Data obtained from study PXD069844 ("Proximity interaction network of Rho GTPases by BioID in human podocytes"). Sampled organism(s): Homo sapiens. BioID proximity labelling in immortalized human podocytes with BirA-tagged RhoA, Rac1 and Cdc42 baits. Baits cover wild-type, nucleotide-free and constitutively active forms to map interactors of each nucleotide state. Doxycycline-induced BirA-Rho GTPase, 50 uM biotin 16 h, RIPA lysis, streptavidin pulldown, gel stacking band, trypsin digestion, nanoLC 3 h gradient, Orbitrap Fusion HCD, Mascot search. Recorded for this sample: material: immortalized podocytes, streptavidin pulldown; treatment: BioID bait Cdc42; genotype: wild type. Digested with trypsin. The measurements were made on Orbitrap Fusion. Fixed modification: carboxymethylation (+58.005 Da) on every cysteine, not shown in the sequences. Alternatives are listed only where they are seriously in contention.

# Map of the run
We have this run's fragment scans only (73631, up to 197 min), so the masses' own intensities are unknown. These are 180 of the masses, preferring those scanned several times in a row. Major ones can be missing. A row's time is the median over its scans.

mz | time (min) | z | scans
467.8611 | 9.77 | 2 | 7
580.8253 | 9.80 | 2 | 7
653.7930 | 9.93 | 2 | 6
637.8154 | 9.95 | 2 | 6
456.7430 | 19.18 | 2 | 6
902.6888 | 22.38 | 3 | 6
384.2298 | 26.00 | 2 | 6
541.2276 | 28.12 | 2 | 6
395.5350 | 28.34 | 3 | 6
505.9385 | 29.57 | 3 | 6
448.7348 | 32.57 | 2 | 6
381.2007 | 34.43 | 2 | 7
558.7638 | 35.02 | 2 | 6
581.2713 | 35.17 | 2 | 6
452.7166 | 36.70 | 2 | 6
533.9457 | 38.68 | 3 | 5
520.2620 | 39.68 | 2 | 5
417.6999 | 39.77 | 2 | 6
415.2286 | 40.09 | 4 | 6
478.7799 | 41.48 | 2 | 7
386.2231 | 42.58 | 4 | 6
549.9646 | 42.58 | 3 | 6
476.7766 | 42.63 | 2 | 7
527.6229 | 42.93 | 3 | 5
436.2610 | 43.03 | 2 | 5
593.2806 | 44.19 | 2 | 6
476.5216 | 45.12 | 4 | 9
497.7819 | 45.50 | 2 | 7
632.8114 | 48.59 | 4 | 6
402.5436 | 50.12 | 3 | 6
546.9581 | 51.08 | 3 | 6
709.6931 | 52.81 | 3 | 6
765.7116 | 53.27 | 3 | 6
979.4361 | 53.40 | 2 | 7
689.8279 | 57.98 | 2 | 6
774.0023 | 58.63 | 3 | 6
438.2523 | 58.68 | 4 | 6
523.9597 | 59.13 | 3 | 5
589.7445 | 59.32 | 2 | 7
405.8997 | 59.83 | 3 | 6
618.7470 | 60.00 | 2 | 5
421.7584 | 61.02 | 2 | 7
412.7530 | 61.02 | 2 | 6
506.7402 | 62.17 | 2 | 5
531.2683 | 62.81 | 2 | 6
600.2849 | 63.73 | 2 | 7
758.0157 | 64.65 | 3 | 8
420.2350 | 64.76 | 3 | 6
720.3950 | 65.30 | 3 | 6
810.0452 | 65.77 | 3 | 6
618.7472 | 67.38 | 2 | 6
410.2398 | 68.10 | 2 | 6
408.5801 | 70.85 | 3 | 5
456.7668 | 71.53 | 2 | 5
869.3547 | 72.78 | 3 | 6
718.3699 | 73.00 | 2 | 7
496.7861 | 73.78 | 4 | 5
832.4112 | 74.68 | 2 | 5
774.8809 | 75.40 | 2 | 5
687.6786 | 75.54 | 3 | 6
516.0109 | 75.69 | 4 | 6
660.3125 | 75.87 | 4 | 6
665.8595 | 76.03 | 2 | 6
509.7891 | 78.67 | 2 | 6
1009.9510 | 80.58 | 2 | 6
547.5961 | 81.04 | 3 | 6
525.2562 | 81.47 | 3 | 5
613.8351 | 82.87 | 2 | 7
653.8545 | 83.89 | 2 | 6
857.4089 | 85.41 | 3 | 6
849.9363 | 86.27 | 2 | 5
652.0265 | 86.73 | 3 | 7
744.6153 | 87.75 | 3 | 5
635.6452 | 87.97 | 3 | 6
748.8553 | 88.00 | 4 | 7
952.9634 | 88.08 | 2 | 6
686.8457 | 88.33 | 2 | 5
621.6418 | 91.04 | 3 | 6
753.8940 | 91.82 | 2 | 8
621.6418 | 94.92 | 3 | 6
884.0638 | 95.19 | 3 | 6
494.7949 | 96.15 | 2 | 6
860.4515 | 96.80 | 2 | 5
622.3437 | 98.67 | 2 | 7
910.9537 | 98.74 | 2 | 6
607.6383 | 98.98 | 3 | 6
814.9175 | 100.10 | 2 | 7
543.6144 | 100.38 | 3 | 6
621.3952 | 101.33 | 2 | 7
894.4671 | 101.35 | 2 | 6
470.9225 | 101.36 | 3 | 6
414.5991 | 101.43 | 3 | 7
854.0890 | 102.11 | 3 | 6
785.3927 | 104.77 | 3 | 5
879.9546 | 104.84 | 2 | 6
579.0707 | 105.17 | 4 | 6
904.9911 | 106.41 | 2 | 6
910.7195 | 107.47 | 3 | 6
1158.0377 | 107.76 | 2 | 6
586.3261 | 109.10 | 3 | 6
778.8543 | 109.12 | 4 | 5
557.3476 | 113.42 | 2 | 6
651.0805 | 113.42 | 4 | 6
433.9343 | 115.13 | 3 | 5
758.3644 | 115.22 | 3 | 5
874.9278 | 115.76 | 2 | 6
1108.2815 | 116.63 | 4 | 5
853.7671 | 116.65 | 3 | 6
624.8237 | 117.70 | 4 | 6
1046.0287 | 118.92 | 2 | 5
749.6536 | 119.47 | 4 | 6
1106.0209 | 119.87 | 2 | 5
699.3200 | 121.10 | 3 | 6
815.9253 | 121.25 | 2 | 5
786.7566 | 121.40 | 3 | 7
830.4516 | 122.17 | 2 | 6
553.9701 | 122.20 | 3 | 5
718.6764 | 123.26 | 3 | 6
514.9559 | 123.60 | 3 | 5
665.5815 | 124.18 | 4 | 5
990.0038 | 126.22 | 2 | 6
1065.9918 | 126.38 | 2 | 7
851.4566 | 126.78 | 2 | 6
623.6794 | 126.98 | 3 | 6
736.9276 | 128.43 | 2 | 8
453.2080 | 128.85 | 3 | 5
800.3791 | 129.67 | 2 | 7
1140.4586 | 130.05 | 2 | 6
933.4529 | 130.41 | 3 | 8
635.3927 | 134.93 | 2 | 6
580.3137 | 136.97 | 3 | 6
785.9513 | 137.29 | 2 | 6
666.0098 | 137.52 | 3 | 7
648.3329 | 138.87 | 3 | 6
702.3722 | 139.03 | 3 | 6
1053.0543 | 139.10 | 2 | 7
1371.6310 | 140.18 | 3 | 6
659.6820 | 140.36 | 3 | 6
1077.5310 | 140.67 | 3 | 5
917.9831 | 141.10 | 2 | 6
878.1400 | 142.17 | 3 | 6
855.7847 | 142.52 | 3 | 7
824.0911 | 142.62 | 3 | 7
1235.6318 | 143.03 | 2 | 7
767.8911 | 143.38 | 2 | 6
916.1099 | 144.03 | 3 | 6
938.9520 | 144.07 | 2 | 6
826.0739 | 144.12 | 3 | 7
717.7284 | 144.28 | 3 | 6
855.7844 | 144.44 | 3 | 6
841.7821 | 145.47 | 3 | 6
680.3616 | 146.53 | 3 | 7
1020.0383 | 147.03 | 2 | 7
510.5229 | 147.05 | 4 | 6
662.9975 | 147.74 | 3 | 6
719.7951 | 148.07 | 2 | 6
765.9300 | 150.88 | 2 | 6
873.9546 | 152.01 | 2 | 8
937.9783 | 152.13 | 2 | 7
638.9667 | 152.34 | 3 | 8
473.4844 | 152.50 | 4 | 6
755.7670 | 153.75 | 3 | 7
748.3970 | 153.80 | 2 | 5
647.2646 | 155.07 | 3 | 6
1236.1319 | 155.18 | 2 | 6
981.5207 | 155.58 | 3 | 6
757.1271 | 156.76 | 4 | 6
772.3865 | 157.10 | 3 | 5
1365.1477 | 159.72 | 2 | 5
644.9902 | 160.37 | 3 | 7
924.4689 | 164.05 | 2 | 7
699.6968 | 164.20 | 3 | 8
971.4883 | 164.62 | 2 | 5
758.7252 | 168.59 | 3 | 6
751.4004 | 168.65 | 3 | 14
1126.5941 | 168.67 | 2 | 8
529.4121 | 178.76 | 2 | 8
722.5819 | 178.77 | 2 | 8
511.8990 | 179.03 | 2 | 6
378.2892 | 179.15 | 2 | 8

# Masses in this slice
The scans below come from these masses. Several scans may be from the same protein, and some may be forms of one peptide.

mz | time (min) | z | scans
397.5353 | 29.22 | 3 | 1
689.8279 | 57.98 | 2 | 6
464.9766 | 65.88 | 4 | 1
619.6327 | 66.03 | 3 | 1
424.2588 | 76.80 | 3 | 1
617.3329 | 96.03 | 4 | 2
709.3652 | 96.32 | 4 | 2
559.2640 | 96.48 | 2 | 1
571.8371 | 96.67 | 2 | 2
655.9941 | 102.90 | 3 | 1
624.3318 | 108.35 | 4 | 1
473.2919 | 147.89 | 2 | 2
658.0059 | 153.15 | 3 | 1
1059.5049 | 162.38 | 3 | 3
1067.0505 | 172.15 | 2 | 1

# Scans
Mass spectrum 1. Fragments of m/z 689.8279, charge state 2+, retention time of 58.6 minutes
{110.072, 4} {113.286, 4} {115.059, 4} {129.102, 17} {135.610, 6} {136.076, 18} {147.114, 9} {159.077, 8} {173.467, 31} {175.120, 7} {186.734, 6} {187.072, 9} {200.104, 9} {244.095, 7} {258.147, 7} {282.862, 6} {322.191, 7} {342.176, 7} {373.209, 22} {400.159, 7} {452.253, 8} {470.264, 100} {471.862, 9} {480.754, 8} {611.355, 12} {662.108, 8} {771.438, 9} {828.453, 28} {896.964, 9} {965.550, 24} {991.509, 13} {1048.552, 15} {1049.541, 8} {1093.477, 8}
Fragment assignments: 147.11 (y1+); 373.21 (y3+); 470.26 (y4+); 771.44 (y7+); 828.45 (y8+); 991.51 (y9+); 1048.55 (y10+); 187.07 (b2+); 244.10 (b3+); 129.10 (y1-H2O+); 258.15 (y2-H2O+); 452.25 (y4-H2O+); 159.08 (a2+); 136.08 (imm(Y))
Call: ADGSGYGSTLPPEK
Match probability: 0.99
Protein: Afadin (AFDN, P55196)

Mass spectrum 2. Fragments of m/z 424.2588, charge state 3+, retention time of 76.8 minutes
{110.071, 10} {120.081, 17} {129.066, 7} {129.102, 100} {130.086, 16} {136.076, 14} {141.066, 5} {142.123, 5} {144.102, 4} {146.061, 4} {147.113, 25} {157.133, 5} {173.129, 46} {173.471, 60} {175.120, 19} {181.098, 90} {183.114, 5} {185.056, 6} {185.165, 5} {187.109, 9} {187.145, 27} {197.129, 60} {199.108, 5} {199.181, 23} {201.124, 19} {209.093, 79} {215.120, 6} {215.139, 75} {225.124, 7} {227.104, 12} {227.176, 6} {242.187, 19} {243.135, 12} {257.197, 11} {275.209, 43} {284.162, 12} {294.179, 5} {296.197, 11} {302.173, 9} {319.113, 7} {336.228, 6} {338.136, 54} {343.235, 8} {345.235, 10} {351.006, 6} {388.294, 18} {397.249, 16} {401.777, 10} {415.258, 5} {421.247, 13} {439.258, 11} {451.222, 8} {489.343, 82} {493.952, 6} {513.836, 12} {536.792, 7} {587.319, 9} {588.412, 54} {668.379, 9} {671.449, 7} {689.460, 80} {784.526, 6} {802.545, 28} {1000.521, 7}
Fragment assignments: 147.11 (y1+); 275.21 (y2+); 388.29 (y3+); 489.34 (y4+); 588.41 (y5+); 689.46 (y6+); 345.24 (y6++); 802.55 (y7+); 401.78 (y7++); 227.10 (b2+); 129.10 (y1-H2O+); 130.09 (y1-NH3+); 257.20 (y2-H2O+); 671.45 (y6-H2O+); 336.23 (y6-H2O++); 784.53 (y7-H2O+); 513.84 (y9-H2O++); 209.09 (b2-H2O+); 338.14 (b3-H2O+); 451.22 (b4-H2O+); 199.11 (a2+); 173.13 (internal-TV-CO); 183.11 (internal-TV-H2O); 187.15 (internal-IT-CO); 197.13 (internal-IT-H2O); 199.18 (internal-II-CO); 201.12 (internal-TV); 215.14 (internal-IT); 225.12 (internal-EI-H2O); 227.18 (internal-II); 242.19 (internal-LK); 243.14 (internal-EI); 284.16 (internal-TVT-H2O); 302.17 (internal-TVT); 343.24 (internal-TLK); 415.26 (internal-ITVT)
Call: EPEIITVTLKK
Match probability: 0.99
Protein: Afadin (AFDN, P55196)

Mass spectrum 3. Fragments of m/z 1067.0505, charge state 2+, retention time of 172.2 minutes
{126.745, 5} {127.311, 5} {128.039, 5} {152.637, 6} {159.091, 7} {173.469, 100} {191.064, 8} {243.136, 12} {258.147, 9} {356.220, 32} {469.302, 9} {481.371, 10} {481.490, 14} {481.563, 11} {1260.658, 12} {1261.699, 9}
Fragment assignments: 1260.66 (y12+); 243.14 (b2+); 356.22 (b3+); 469.30 (b4+); 258.15 (y2-H2O+)
Call: (fo)-TILLSTTDPADFAVAEALEK
Match probability: 0.35
Protein: Afadin (AFDN, P55196), if the peptide is right

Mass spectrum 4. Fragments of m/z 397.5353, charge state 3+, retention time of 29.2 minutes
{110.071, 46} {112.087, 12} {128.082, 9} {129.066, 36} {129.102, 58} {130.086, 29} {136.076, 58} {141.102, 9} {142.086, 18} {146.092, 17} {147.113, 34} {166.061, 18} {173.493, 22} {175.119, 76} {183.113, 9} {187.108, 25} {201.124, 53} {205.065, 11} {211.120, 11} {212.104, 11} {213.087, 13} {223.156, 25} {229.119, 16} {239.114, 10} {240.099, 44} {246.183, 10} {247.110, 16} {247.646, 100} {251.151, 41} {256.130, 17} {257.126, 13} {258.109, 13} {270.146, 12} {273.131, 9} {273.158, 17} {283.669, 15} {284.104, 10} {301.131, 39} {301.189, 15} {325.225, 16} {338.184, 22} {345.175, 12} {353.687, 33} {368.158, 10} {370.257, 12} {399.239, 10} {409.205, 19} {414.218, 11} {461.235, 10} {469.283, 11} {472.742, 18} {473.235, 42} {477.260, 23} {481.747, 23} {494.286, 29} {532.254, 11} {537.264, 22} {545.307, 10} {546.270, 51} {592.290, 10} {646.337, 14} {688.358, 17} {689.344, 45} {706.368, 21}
Fragment assignments: 175.12 (y1+); 494.29 (y3+); 247.65 (y3++); 706.37 (y5+); 353.69 (y5++); 481.75 (y7++); 546.27 (y8++); 229.12 (b2+); 477.26 (y3-NH3+); 592.29 (y4-NH3+); 688.36 (y5-H2O+); 689.34 (y5-NH3+); 345.18 (y5-NH3++); 409.21 (y6-NH3++); 472.74 (y7-H2O++); 473.24 (y7-NH3++); 537.26 (y8-H2O++); 201.12 (a2+); 213.09 (internal-PD); 240.10 (internal-EQ-H2O); 257.13 (internal-QQ); 258.11 (internal-EQ); 532.25 (internal-PDYR); 112.09 (imm(R-NH3)); 136.08 (imm(Y))
Call: VEQQPDYRR
Match probability: 0.98
Protein: Afadin (AFDN, P55196)

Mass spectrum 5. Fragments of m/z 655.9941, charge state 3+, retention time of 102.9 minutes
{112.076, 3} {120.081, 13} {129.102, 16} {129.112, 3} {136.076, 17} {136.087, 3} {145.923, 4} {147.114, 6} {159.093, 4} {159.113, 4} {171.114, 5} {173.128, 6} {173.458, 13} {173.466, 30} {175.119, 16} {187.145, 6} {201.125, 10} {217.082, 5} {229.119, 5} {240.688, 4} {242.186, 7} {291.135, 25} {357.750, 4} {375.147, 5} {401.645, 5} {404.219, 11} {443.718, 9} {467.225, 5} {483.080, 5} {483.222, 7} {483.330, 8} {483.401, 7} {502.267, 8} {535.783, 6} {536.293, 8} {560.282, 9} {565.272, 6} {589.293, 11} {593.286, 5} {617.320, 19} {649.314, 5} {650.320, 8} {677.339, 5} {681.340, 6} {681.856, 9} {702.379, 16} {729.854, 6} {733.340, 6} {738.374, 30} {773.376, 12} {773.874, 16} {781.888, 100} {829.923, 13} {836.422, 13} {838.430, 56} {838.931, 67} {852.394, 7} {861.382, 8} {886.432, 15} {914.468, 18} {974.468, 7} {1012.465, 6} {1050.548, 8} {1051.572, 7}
Fragment assignments: 175.12 (y1+); 502.27 (y4+); 589.29 (y5+); 702.38 (y6+); 914.47 (y8+); 535.78 (y9++); 617.32 (y10++); 681.34 (y11++); 738.37 (y12++); 781.89 (y13++); 838.43 (y14++); 291.14 (b2+); 404.22 (b3+); 733.34 (b6+); 729.85 (y12-NH3++); 773.38 (y13-NH3++); 829.92 (y14-NH3++); 650.32 (prec-NH3+++); 173.13 (internal-LS-CO); 201.13 (internal-LS); 229.12 (internal-DI); 136.08 (imm(Y)); 773.87 (y13-NH3++ isotope); 838.93 (y14++ isotope)
Call: (fo)-YVLSNQYRPDISPTER
Match probability: 0.80
Protein: Afadin (AFDN, P55196), if the peptide is right

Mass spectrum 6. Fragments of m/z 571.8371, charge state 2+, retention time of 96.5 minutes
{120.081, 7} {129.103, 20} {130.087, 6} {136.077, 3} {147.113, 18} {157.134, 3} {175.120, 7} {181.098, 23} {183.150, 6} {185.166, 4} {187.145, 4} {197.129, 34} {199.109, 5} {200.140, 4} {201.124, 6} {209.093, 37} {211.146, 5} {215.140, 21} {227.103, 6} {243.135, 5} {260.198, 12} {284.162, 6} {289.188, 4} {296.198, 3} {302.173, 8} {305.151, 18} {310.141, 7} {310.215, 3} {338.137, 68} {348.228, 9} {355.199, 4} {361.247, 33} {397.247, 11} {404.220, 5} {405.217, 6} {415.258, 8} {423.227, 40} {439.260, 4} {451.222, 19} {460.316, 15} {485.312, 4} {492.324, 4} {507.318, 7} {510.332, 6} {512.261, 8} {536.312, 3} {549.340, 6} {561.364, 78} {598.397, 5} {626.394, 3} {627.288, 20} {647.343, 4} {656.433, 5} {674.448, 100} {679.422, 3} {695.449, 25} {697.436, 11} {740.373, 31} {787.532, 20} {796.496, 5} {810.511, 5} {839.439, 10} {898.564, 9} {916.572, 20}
Against scan 2, the neutral mass is about 128.09 Da lighter. Shared peaks include scan 2's b2+ and y1+. Moved by the same mass: that scan's y3+ to 260.20 (y2+ here), y4+ to 361.25 (y3+ here), y5+ to 460.32 (y4+ here), y6+ to 561.36 (y5+ here), y7+ to 674.45 (y6+ here).
Fragment assignments: 147.11 (y1+); 260.20 (y2+); 361.25 (y3+); 460.32 (y4+); 561.36 (y5+); 674.45 (y6+); 787.53 (y7+); 916.57 (y8+); 507.32 (y9++); 227.10 (b2+); 129.10 (y1-H2O+); 130.09 (y1-NH3+); 656.43 (y6-H2O+); 898.56 (y8-H2O+); 209.09 (b2-H2O+); 338.14 (b3-H2O+); 451.22 (b4-H2O+); 199.11 (a2+); 187.15 (internal-IT-CO); 197.13 (internal-IT-H2O); 201.12 (internal-TV); 215.14 (internal-IT); 243.14 (internal-EI); 284.16 (internal-TVT-H2O); 302.17 (internal-TVT); 415.26 (internal-ITVT)
Call: EPEIITVTLK
Match probability: 0.99
Protein: Afadin (AFDN, P55196)

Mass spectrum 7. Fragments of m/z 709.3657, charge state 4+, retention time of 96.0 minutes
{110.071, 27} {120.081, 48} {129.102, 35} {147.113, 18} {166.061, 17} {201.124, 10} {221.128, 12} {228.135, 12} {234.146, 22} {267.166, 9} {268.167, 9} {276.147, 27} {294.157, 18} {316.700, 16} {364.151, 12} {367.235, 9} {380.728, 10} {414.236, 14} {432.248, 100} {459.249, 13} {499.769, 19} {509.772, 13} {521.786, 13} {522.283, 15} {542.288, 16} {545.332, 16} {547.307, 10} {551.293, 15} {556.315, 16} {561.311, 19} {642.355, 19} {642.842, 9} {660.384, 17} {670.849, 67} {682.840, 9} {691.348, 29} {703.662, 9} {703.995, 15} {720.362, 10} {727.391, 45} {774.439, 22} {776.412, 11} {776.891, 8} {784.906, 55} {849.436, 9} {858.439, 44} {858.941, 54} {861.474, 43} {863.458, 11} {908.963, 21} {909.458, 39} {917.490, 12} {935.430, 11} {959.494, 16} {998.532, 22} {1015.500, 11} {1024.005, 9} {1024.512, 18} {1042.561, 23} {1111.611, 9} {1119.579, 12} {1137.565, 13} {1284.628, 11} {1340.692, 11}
Fragment assignments: 147.11 (y1+); 234.15 (y2+); 432.25 (y4+); 545.33 (y5+); 774.44 (y8+); 861.47 (y9+); 998.53 (y10+); 499.77 (y10++); 1111.61 (y11+); 556.32 (y11++); 1340.69 (y14+); 670.85 (y14++); 727.39 (y15++); 784.91 (y16++); 858.44 (y17++); 908.96 (y18++); 959.49 (y19++); 1024.01 (y20++); 1137.57 (y22++); 166.06 (b1+); 294.16 (b2+); 561.31 (b5+); 660.38 (b6+); 917.49 (b8+); 459.25 (b8++); 509.77 (b9++); 1119.58 (b10+); 691.35 (b12++); 129.10 (y1-H2O+); 414.24 (y4-H2O+); 547.31 (y11-H2O++); 849.44 (y17-H2O++); 1015.50 (y20-NH3++); 276.15 (b2-H2O+); 551.29 (b10-H2O++); 682.84 (b12-NH3++); 228.14 (internal-VQ); 268.17 (internal-PGI); 364.15 (internal-TFD); 367.24 (internal-PGIV); 110.07 (imm(H)); 120.08 (imm(F)); 858.94 (y17++ isotope); 909.46 (y18++ isotope); 1024.51 (y20++ isotope)
Call: (fo)-HKPGIVQETTFDLGGDIHSGTALPTSK
Match probability: 0.85
Protein: Afadin (AFDN, P55196)

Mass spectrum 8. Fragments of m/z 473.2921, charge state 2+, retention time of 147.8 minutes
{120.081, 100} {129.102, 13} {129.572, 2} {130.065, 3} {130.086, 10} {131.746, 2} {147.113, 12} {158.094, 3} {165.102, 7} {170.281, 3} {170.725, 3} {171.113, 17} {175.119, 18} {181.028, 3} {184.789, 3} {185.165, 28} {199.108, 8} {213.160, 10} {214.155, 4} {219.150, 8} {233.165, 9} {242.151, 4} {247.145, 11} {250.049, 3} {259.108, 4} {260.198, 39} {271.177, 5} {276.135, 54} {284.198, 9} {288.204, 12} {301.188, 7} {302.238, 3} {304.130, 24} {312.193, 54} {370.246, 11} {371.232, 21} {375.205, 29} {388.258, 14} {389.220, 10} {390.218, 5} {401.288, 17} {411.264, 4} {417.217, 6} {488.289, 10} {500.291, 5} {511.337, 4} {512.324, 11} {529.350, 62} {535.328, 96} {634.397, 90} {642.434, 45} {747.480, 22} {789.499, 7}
Fragment assignments: 147.11 (y1+); 260.20 (y2+); 388.26 (y3+); 535.33 (y4+); 634.40 (y5+); 747.48 (y6+); 199.11 (b2+); 312.19 (b3+); 411.26 (b4+); 129.10 (y1-H2O+); 130.09 (y1-NH3+); 370.25 (y3-H2O+); 371.23 (y3-NH3+); 171.11 (a2+); 284.20 (a3+); 185.17 (internal-LV-CO); 213.16 (internal-LV); 214.16 (internal-QL-CO); 219.15 (internal-VF-CO); 242.15 (internal-QL); 247.15 (internal-VF); 276.14 (internal-FQ); 375.21 (internal-VFQ); 389.22 (internal-FQL); 488.29 (internal-LVFQ); 120.08 (imm(F))
Call: (fo)-GILVFQLK
Match probability: 0.90
Protein: Afadin (AFDN, P55196)

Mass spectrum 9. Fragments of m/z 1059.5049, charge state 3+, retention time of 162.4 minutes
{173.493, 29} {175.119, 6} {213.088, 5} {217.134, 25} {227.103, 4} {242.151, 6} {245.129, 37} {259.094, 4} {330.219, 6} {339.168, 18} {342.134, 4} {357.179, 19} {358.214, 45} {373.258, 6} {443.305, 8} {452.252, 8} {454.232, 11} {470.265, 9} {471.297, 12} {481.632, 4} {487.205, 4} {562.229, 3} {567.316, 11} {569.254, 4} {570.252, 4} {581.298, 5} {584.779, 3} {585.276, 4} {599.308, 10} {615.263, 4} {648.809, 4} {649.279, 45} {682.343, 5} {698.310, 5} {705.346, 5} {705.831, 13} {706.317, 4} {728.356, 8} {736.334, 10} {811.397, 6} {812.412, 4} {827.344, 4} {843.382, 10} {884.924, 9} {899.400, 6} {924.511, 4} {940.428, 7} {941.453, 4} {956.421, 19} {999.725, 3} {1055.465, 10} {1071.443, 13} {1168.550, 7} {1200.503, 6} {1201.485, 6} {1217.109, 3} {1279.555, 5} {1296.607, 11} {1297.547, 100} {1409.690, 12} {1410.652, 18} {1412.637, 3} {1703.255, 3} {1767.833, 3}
Fragment assignments: 175.12 (y1+); 373.26 (y3+); 736.33 (y6+); 899.40 (y7+); 956.42 (y8+); 1071.44 (y9+); 1200.50 (y10+); 1297.55 (y11+); 649.28 (y11++); 1410.65 (y12+); 705.83 (y12++); 1767.83 (y15+); 357.18 (b3+); 470.27 (b4+); 599.31 (b5+); 728.36 (b6+); 843.38 (b7+); 940.43 (b8+); 1055.47 (b9+); 1168.55 (b10+); 1296.61 (b11+); 1409.69 (b12+); 339.17 (b3-H2O+); 452.25 (b4-H2O+); 581.30 (b5-H2O+); 1279.56 (b11-NH3+); 213.09 (internal-DP); 217.13 (internal-PF-CO); 227.10 (internal-PE); 242.15 (internal-QL); 245.13 (internal-PF); 259.09 (internal-EE); 342.13 (internal-EDP); 358.21 (internal-LPF); 454.23 (internal-PDLQ); 471.30 (internal-LPFL); 487.21 (internal-LEED); 567.32 (internal-PDLQL)
Call: EVQLEEDPDLQLPFLLPEDGYSCDVVR
Match probability: 0.99
Protein: Afadin (AFDN, P55196)

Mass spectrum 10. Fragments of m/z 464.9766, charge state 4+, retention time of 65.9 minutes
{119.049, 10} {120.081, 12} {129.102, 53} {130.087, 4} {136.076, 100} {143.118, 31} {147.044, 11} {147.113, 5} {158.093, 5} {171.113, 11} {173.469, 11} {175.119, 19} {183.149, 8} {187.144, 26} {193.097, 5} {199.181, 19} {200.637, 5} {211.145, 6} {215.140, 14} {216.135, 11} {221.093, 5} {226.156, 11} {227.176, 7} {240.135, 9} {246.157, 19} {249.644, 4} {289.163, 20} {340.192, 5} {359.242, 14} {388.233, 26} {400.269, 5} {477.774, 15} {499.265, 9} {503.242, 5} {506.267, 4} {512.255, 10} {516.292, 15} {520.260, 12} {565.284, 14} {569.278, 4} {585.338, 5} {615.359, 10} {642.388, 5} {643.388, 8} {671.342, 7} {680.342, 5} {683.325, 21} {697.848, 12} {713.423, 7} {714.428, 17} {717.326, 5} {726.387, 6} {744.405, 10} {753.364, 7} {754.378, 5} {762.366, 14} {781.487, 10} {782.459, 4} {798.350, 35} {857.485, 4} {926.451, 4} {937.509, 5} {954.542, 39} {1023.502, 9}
Fragment assignments: 175.12 (y1+); 246.16 (y2+); 359.24 (y3+); 520.26 (y4+); 683.33 (y5+); 798.35 (y6+); 926.45 (y7+); 1023.50 (y8+); 512.26 (y8++); 569.28 (y9++); 697.85 (y11++); 762.37 (y12++); 565.28 (y14+++); 221.09 (b2+); 158.09 (y1-NH3+); 503.24 (y8-H2O++); 753.36 (y12-H2O++); 193.10 (a2+); 136.08 (imm(Y))
Call: YGLEKENPKDYCIAR
Match probability: 0.99
Protein: Afadin (AFDN, P55196)

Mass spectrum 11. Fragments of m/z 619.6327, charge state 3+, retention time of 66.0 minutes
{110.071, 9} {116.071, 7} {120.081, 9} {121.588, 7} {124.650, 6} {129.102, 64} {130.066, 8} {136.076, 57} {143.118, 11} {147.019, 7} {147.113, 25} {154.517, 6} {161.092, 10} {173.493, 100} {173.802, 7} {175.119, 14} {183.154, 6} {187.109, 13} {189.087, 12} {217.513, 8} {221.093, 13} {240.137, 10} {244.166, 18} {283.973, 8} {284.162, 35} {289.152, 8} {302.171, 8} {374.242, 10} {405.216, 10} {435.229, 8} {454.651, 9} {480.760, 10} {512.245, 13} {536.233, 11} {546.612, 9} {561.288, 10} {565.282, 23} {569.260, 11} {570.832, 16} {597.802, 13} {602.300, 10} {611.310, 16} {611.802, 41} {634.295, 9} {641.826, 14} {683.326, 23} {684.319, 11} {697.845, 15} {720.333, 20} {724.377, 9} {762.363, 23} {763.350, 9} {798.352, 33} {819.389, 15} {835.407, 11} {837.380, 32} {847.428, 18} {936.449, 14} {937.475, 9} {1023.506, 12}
The same neutral mass as scan 10, at another charge and at about the same time. Shared peaks include scan 10's y1+, y5+, y6+, y8+, y8++, y11++, y12++ and y14+++.
Fragment assignments: 175.12 (y1+); 683.33 (y5+); 798.35 (y6+); 1023.51 (y8+); 512.25 (y8++); 569.26 (y9++); 697.85 (y11++); 762.36 (y12++); 847.43 (y14++); 565.28 (y14+++); 221.09 (b2+); 136.08 (imm(Y))
Call: YGLEKENPKDYCIAR
Match probability: 0.99
Protein: Afadin (AFDN, P55196)

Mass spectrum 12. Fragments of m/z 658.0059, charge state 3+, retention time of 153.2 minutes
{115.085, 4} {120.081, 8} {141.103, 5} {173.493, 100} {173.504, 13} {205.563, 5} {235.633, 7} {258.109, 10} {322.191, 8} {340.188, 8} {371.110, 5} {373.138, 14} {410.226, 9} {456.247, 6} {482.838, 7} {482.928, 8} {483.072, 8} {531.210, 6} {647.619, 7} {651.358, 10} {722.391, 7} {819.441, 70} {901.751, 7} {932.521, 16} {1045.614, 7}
Fragment assignments: 322.19 (y2+); 651.36 (y5+); 722.39 (y6+); 819.44 (y7+); 410.23 (y7++); 932.52 (y8+); 1045.61 (y9+); 258.11 (b2+); 373.14 (b3+); 531.21 (b5+); 340.19 (internal-PEL); 120.08 (imm(F))
Call: (fo)-TQDASGPELILPASIEFR
Match probability: 0.85
Protein: Afadin (AFDN, P55196)

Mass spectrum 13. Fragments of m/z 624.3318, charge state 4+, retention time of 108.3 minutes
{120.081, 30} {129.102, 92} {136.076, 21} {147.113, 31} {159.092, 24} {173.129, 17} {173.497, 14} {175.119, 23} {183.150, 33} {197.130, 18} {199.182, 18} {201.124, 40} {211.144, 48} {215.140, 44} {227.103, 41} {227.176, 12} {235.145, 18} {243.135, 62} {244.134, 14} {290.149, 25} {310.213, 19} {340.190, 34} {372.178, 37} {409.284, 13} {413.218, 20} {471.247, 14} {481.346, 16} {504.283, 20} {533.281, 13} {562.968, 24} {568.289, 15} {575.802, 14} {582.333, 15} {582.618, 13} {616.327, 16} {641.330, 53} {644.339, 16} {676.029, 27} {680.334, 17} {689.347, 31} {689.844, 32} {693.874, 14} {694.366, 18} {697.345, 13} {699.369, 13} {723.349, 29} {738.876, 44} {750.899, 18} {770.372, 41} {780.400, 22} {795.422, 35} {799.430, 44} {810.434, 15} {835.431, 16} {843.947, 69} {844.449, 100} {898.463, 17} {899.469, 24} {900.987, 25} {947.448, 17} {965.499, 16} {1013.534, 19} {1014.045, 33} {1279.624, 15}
Fragment assignments: 175.12 (y1+); 290.15 (y2+); 533.28 (y4+); 947.45 (y7+); 644.34 (y10++); 693.87 (y11++); 413.22 (b3+); 641.33 (b5+); 770.37 (b6+); 898.46 (b7+); 159.09 (imm(W))
Call: (fo)-RLDIDEKPLVVQLNWNKDDR
Match probability: 0.35
Protein: Afadin (AFDN, P55196), if the peptide is right

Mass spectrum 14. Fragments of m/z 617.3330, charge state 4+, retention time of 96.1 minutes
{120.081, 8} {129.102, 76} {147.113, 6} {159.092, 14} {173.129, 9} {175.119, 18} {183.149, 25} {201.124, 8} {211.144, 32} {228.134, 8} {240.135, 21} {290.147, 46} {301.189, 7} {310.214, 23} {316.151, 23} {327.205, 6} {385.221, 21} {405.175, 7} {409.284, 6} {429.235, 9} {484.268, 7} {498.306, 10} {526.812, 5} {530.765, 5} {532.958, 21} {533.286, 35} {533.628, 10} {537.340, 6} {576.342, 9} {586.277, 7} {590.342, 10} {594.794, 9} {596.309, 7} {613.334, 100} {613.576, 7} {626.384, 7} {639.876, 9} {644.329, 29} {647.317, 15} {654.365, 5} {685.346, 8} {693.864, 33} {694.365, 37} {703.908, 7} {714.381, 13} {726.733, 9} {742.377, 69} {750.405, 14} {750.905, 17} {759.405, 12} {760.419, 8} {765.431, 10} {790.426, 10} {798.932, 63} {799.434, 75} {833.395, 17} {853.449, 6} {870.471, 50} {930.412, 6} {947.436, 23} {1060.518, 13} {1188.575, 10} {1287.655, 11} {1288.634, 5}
Fragment assignments: 175.12 (y1+); 290.15 (y2+); 405.18 (y3+); 647.32 (y5+); 833.40 (y6+); 947.44 (y7+); 1060.52 (y8+); 530.77 (y8++); 1188.58 (y9+); 594.79 (y9++); 1287.66 (y10+); 644.33 (y10++); 693.86 (y11++); 750.41 (y12++); 798.93 (y13++); 532.96 (y13+++); 385.22 (b3+); 498.31 (b4+); 613.33 (b5+); 742.38 (b6+); 870.47 (b7+); 484.27 (b8++); 590.34 (b10++); 639.88 (b11++); 703.91 (b12++); 930.41 (y7-NH3+); 586.28 (y9-NH3++); 685.35 (y11-NH3++); 790.43 (y13-NH3++); 596.31 (b5-NH3+); 853.45 (b7-NH3+); 714.38 (a6+); 183.15 (internal-PL-CO); 211.14 (internal-PL); 228.13 (internal-VQ); 310.21 (internal-PLV); 327.21 (internal-VVQ); 409.28 (internal-PLVV); 537.34 (internal-PLVVQ); 159.09 (imm(W)); 694.37 (y11++ isotope); 750.91 (y12++ isotope); 799.43 (y13++ isotope)
Call: RLDIDEKPLVVQLNWNKDDR
Match probability: 0.99
Protein: Afadin (AFDN, P55196)

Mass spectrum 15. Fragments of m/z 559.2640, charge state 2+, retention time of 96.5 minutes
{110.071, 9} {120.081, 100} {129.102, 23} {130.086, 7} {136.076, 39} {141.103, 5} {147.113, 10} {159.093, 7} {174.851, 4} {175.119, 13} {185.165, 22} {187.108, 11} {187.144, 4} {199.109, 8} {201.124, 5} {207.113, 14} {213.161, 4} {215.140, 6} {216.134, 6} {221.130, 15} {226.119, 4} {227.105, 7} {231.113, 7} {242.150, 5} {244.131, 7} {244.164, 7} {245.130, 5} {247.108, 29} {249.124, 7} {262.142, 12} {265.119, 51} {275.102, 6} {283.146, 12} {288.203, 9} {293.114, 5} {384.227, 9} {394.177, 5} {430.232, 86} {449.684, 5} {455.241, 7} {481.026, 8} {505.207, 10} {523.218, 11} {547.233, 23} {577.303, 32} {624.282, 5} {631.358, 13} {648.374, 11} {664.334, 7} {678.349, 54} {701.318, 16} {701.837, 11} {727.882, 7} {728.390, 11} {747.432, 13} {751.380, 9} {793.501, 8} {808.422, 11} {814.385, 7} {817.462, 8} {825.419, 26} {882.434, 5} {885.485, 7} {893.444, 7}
Fragment assignments: 147.11 (y1+); 262.14 (y2+); 430.23 (y4+); 577.30 (y5+); 678.35 (y6+); 825.42 (y7+); 293.11 (b2+); 129.10 (y1-H2O+); 130.09 (y1-NH3+); 244.13 (y2-H2O+); 275.10 (b2-H2O+); 523.22 (b4-H2O+); 265.12 (a2+); 221.13 (internal-FT-CO); 231.11 (internal-FT-H2O); 245.13 (internal-FP); 249.12 (internal-FT); 120.08 (imm(F)); 136.08 (imm(Y))
Call: EYFTFPAS(fo)K
Match probability: 0.90
Protein: Afadin (AFDN, P55196)

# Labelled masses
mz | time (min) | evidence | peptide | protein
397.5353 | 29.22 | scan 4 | VEQQPDYRR | AFDN
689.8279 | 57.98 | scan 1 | ADGSGYGSTLPPEK | AFDN
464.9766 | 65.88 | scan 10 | YGLEKENPKDYCIAR | AFDN
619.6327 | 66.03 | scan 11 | YGLEKENPKDYCIAR | AFDN
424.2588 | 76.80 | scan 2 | EPEIITVTLKK | AFDN
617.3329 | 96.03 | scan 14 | RLDIDEKPLVVQLNWNKDDR | AFDN
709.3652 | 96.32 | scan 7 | (fo)-HKPGIVQETTFDLGGDIHSGTALPTSK | AFDN
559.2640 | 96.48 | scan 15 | EYFTFPAS(fo)K | AFDN
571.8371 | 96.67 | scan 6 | EPEIITVTLK | AFDN
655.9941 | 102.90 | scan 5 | (fo)-YVLSNQYRPDISPTER (uncertain) | AFDN, if the peptide is right
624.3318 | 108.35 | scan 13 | (fo)-RLDIDEKPLVVQLNWNKDDR (only a guess) | AFDN, if the peptide is right
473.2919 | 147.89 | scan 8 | (fo)-GILVFQLK | AFDN
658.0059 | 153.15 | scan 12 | (fo)-TQDASGPELILPASIEFR | AFDN
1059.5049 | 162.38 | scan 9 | EVQLEEDPDLQLPFLLPEDGYSCDVVR | AFDN
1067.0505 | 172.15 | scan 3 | (fo)-TILLSTTDPADFAVAEALEK (only a guess) | AFDN, if the peptide is right

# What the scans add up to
- Scans 1, 2, 4, 6, 7, 8, 9, 10, 11, 12, 14 and 15: 11 peptides of Afadin (AFDN, P55196). These scans cover residues 103-122, 285-299, 337-344, 370-383, 524-550, 578-586, 591-608, 920-946, 1004-1014 and 1229-1237 of its 1824 residues. Scans 3, 5 and 13 may belong here too.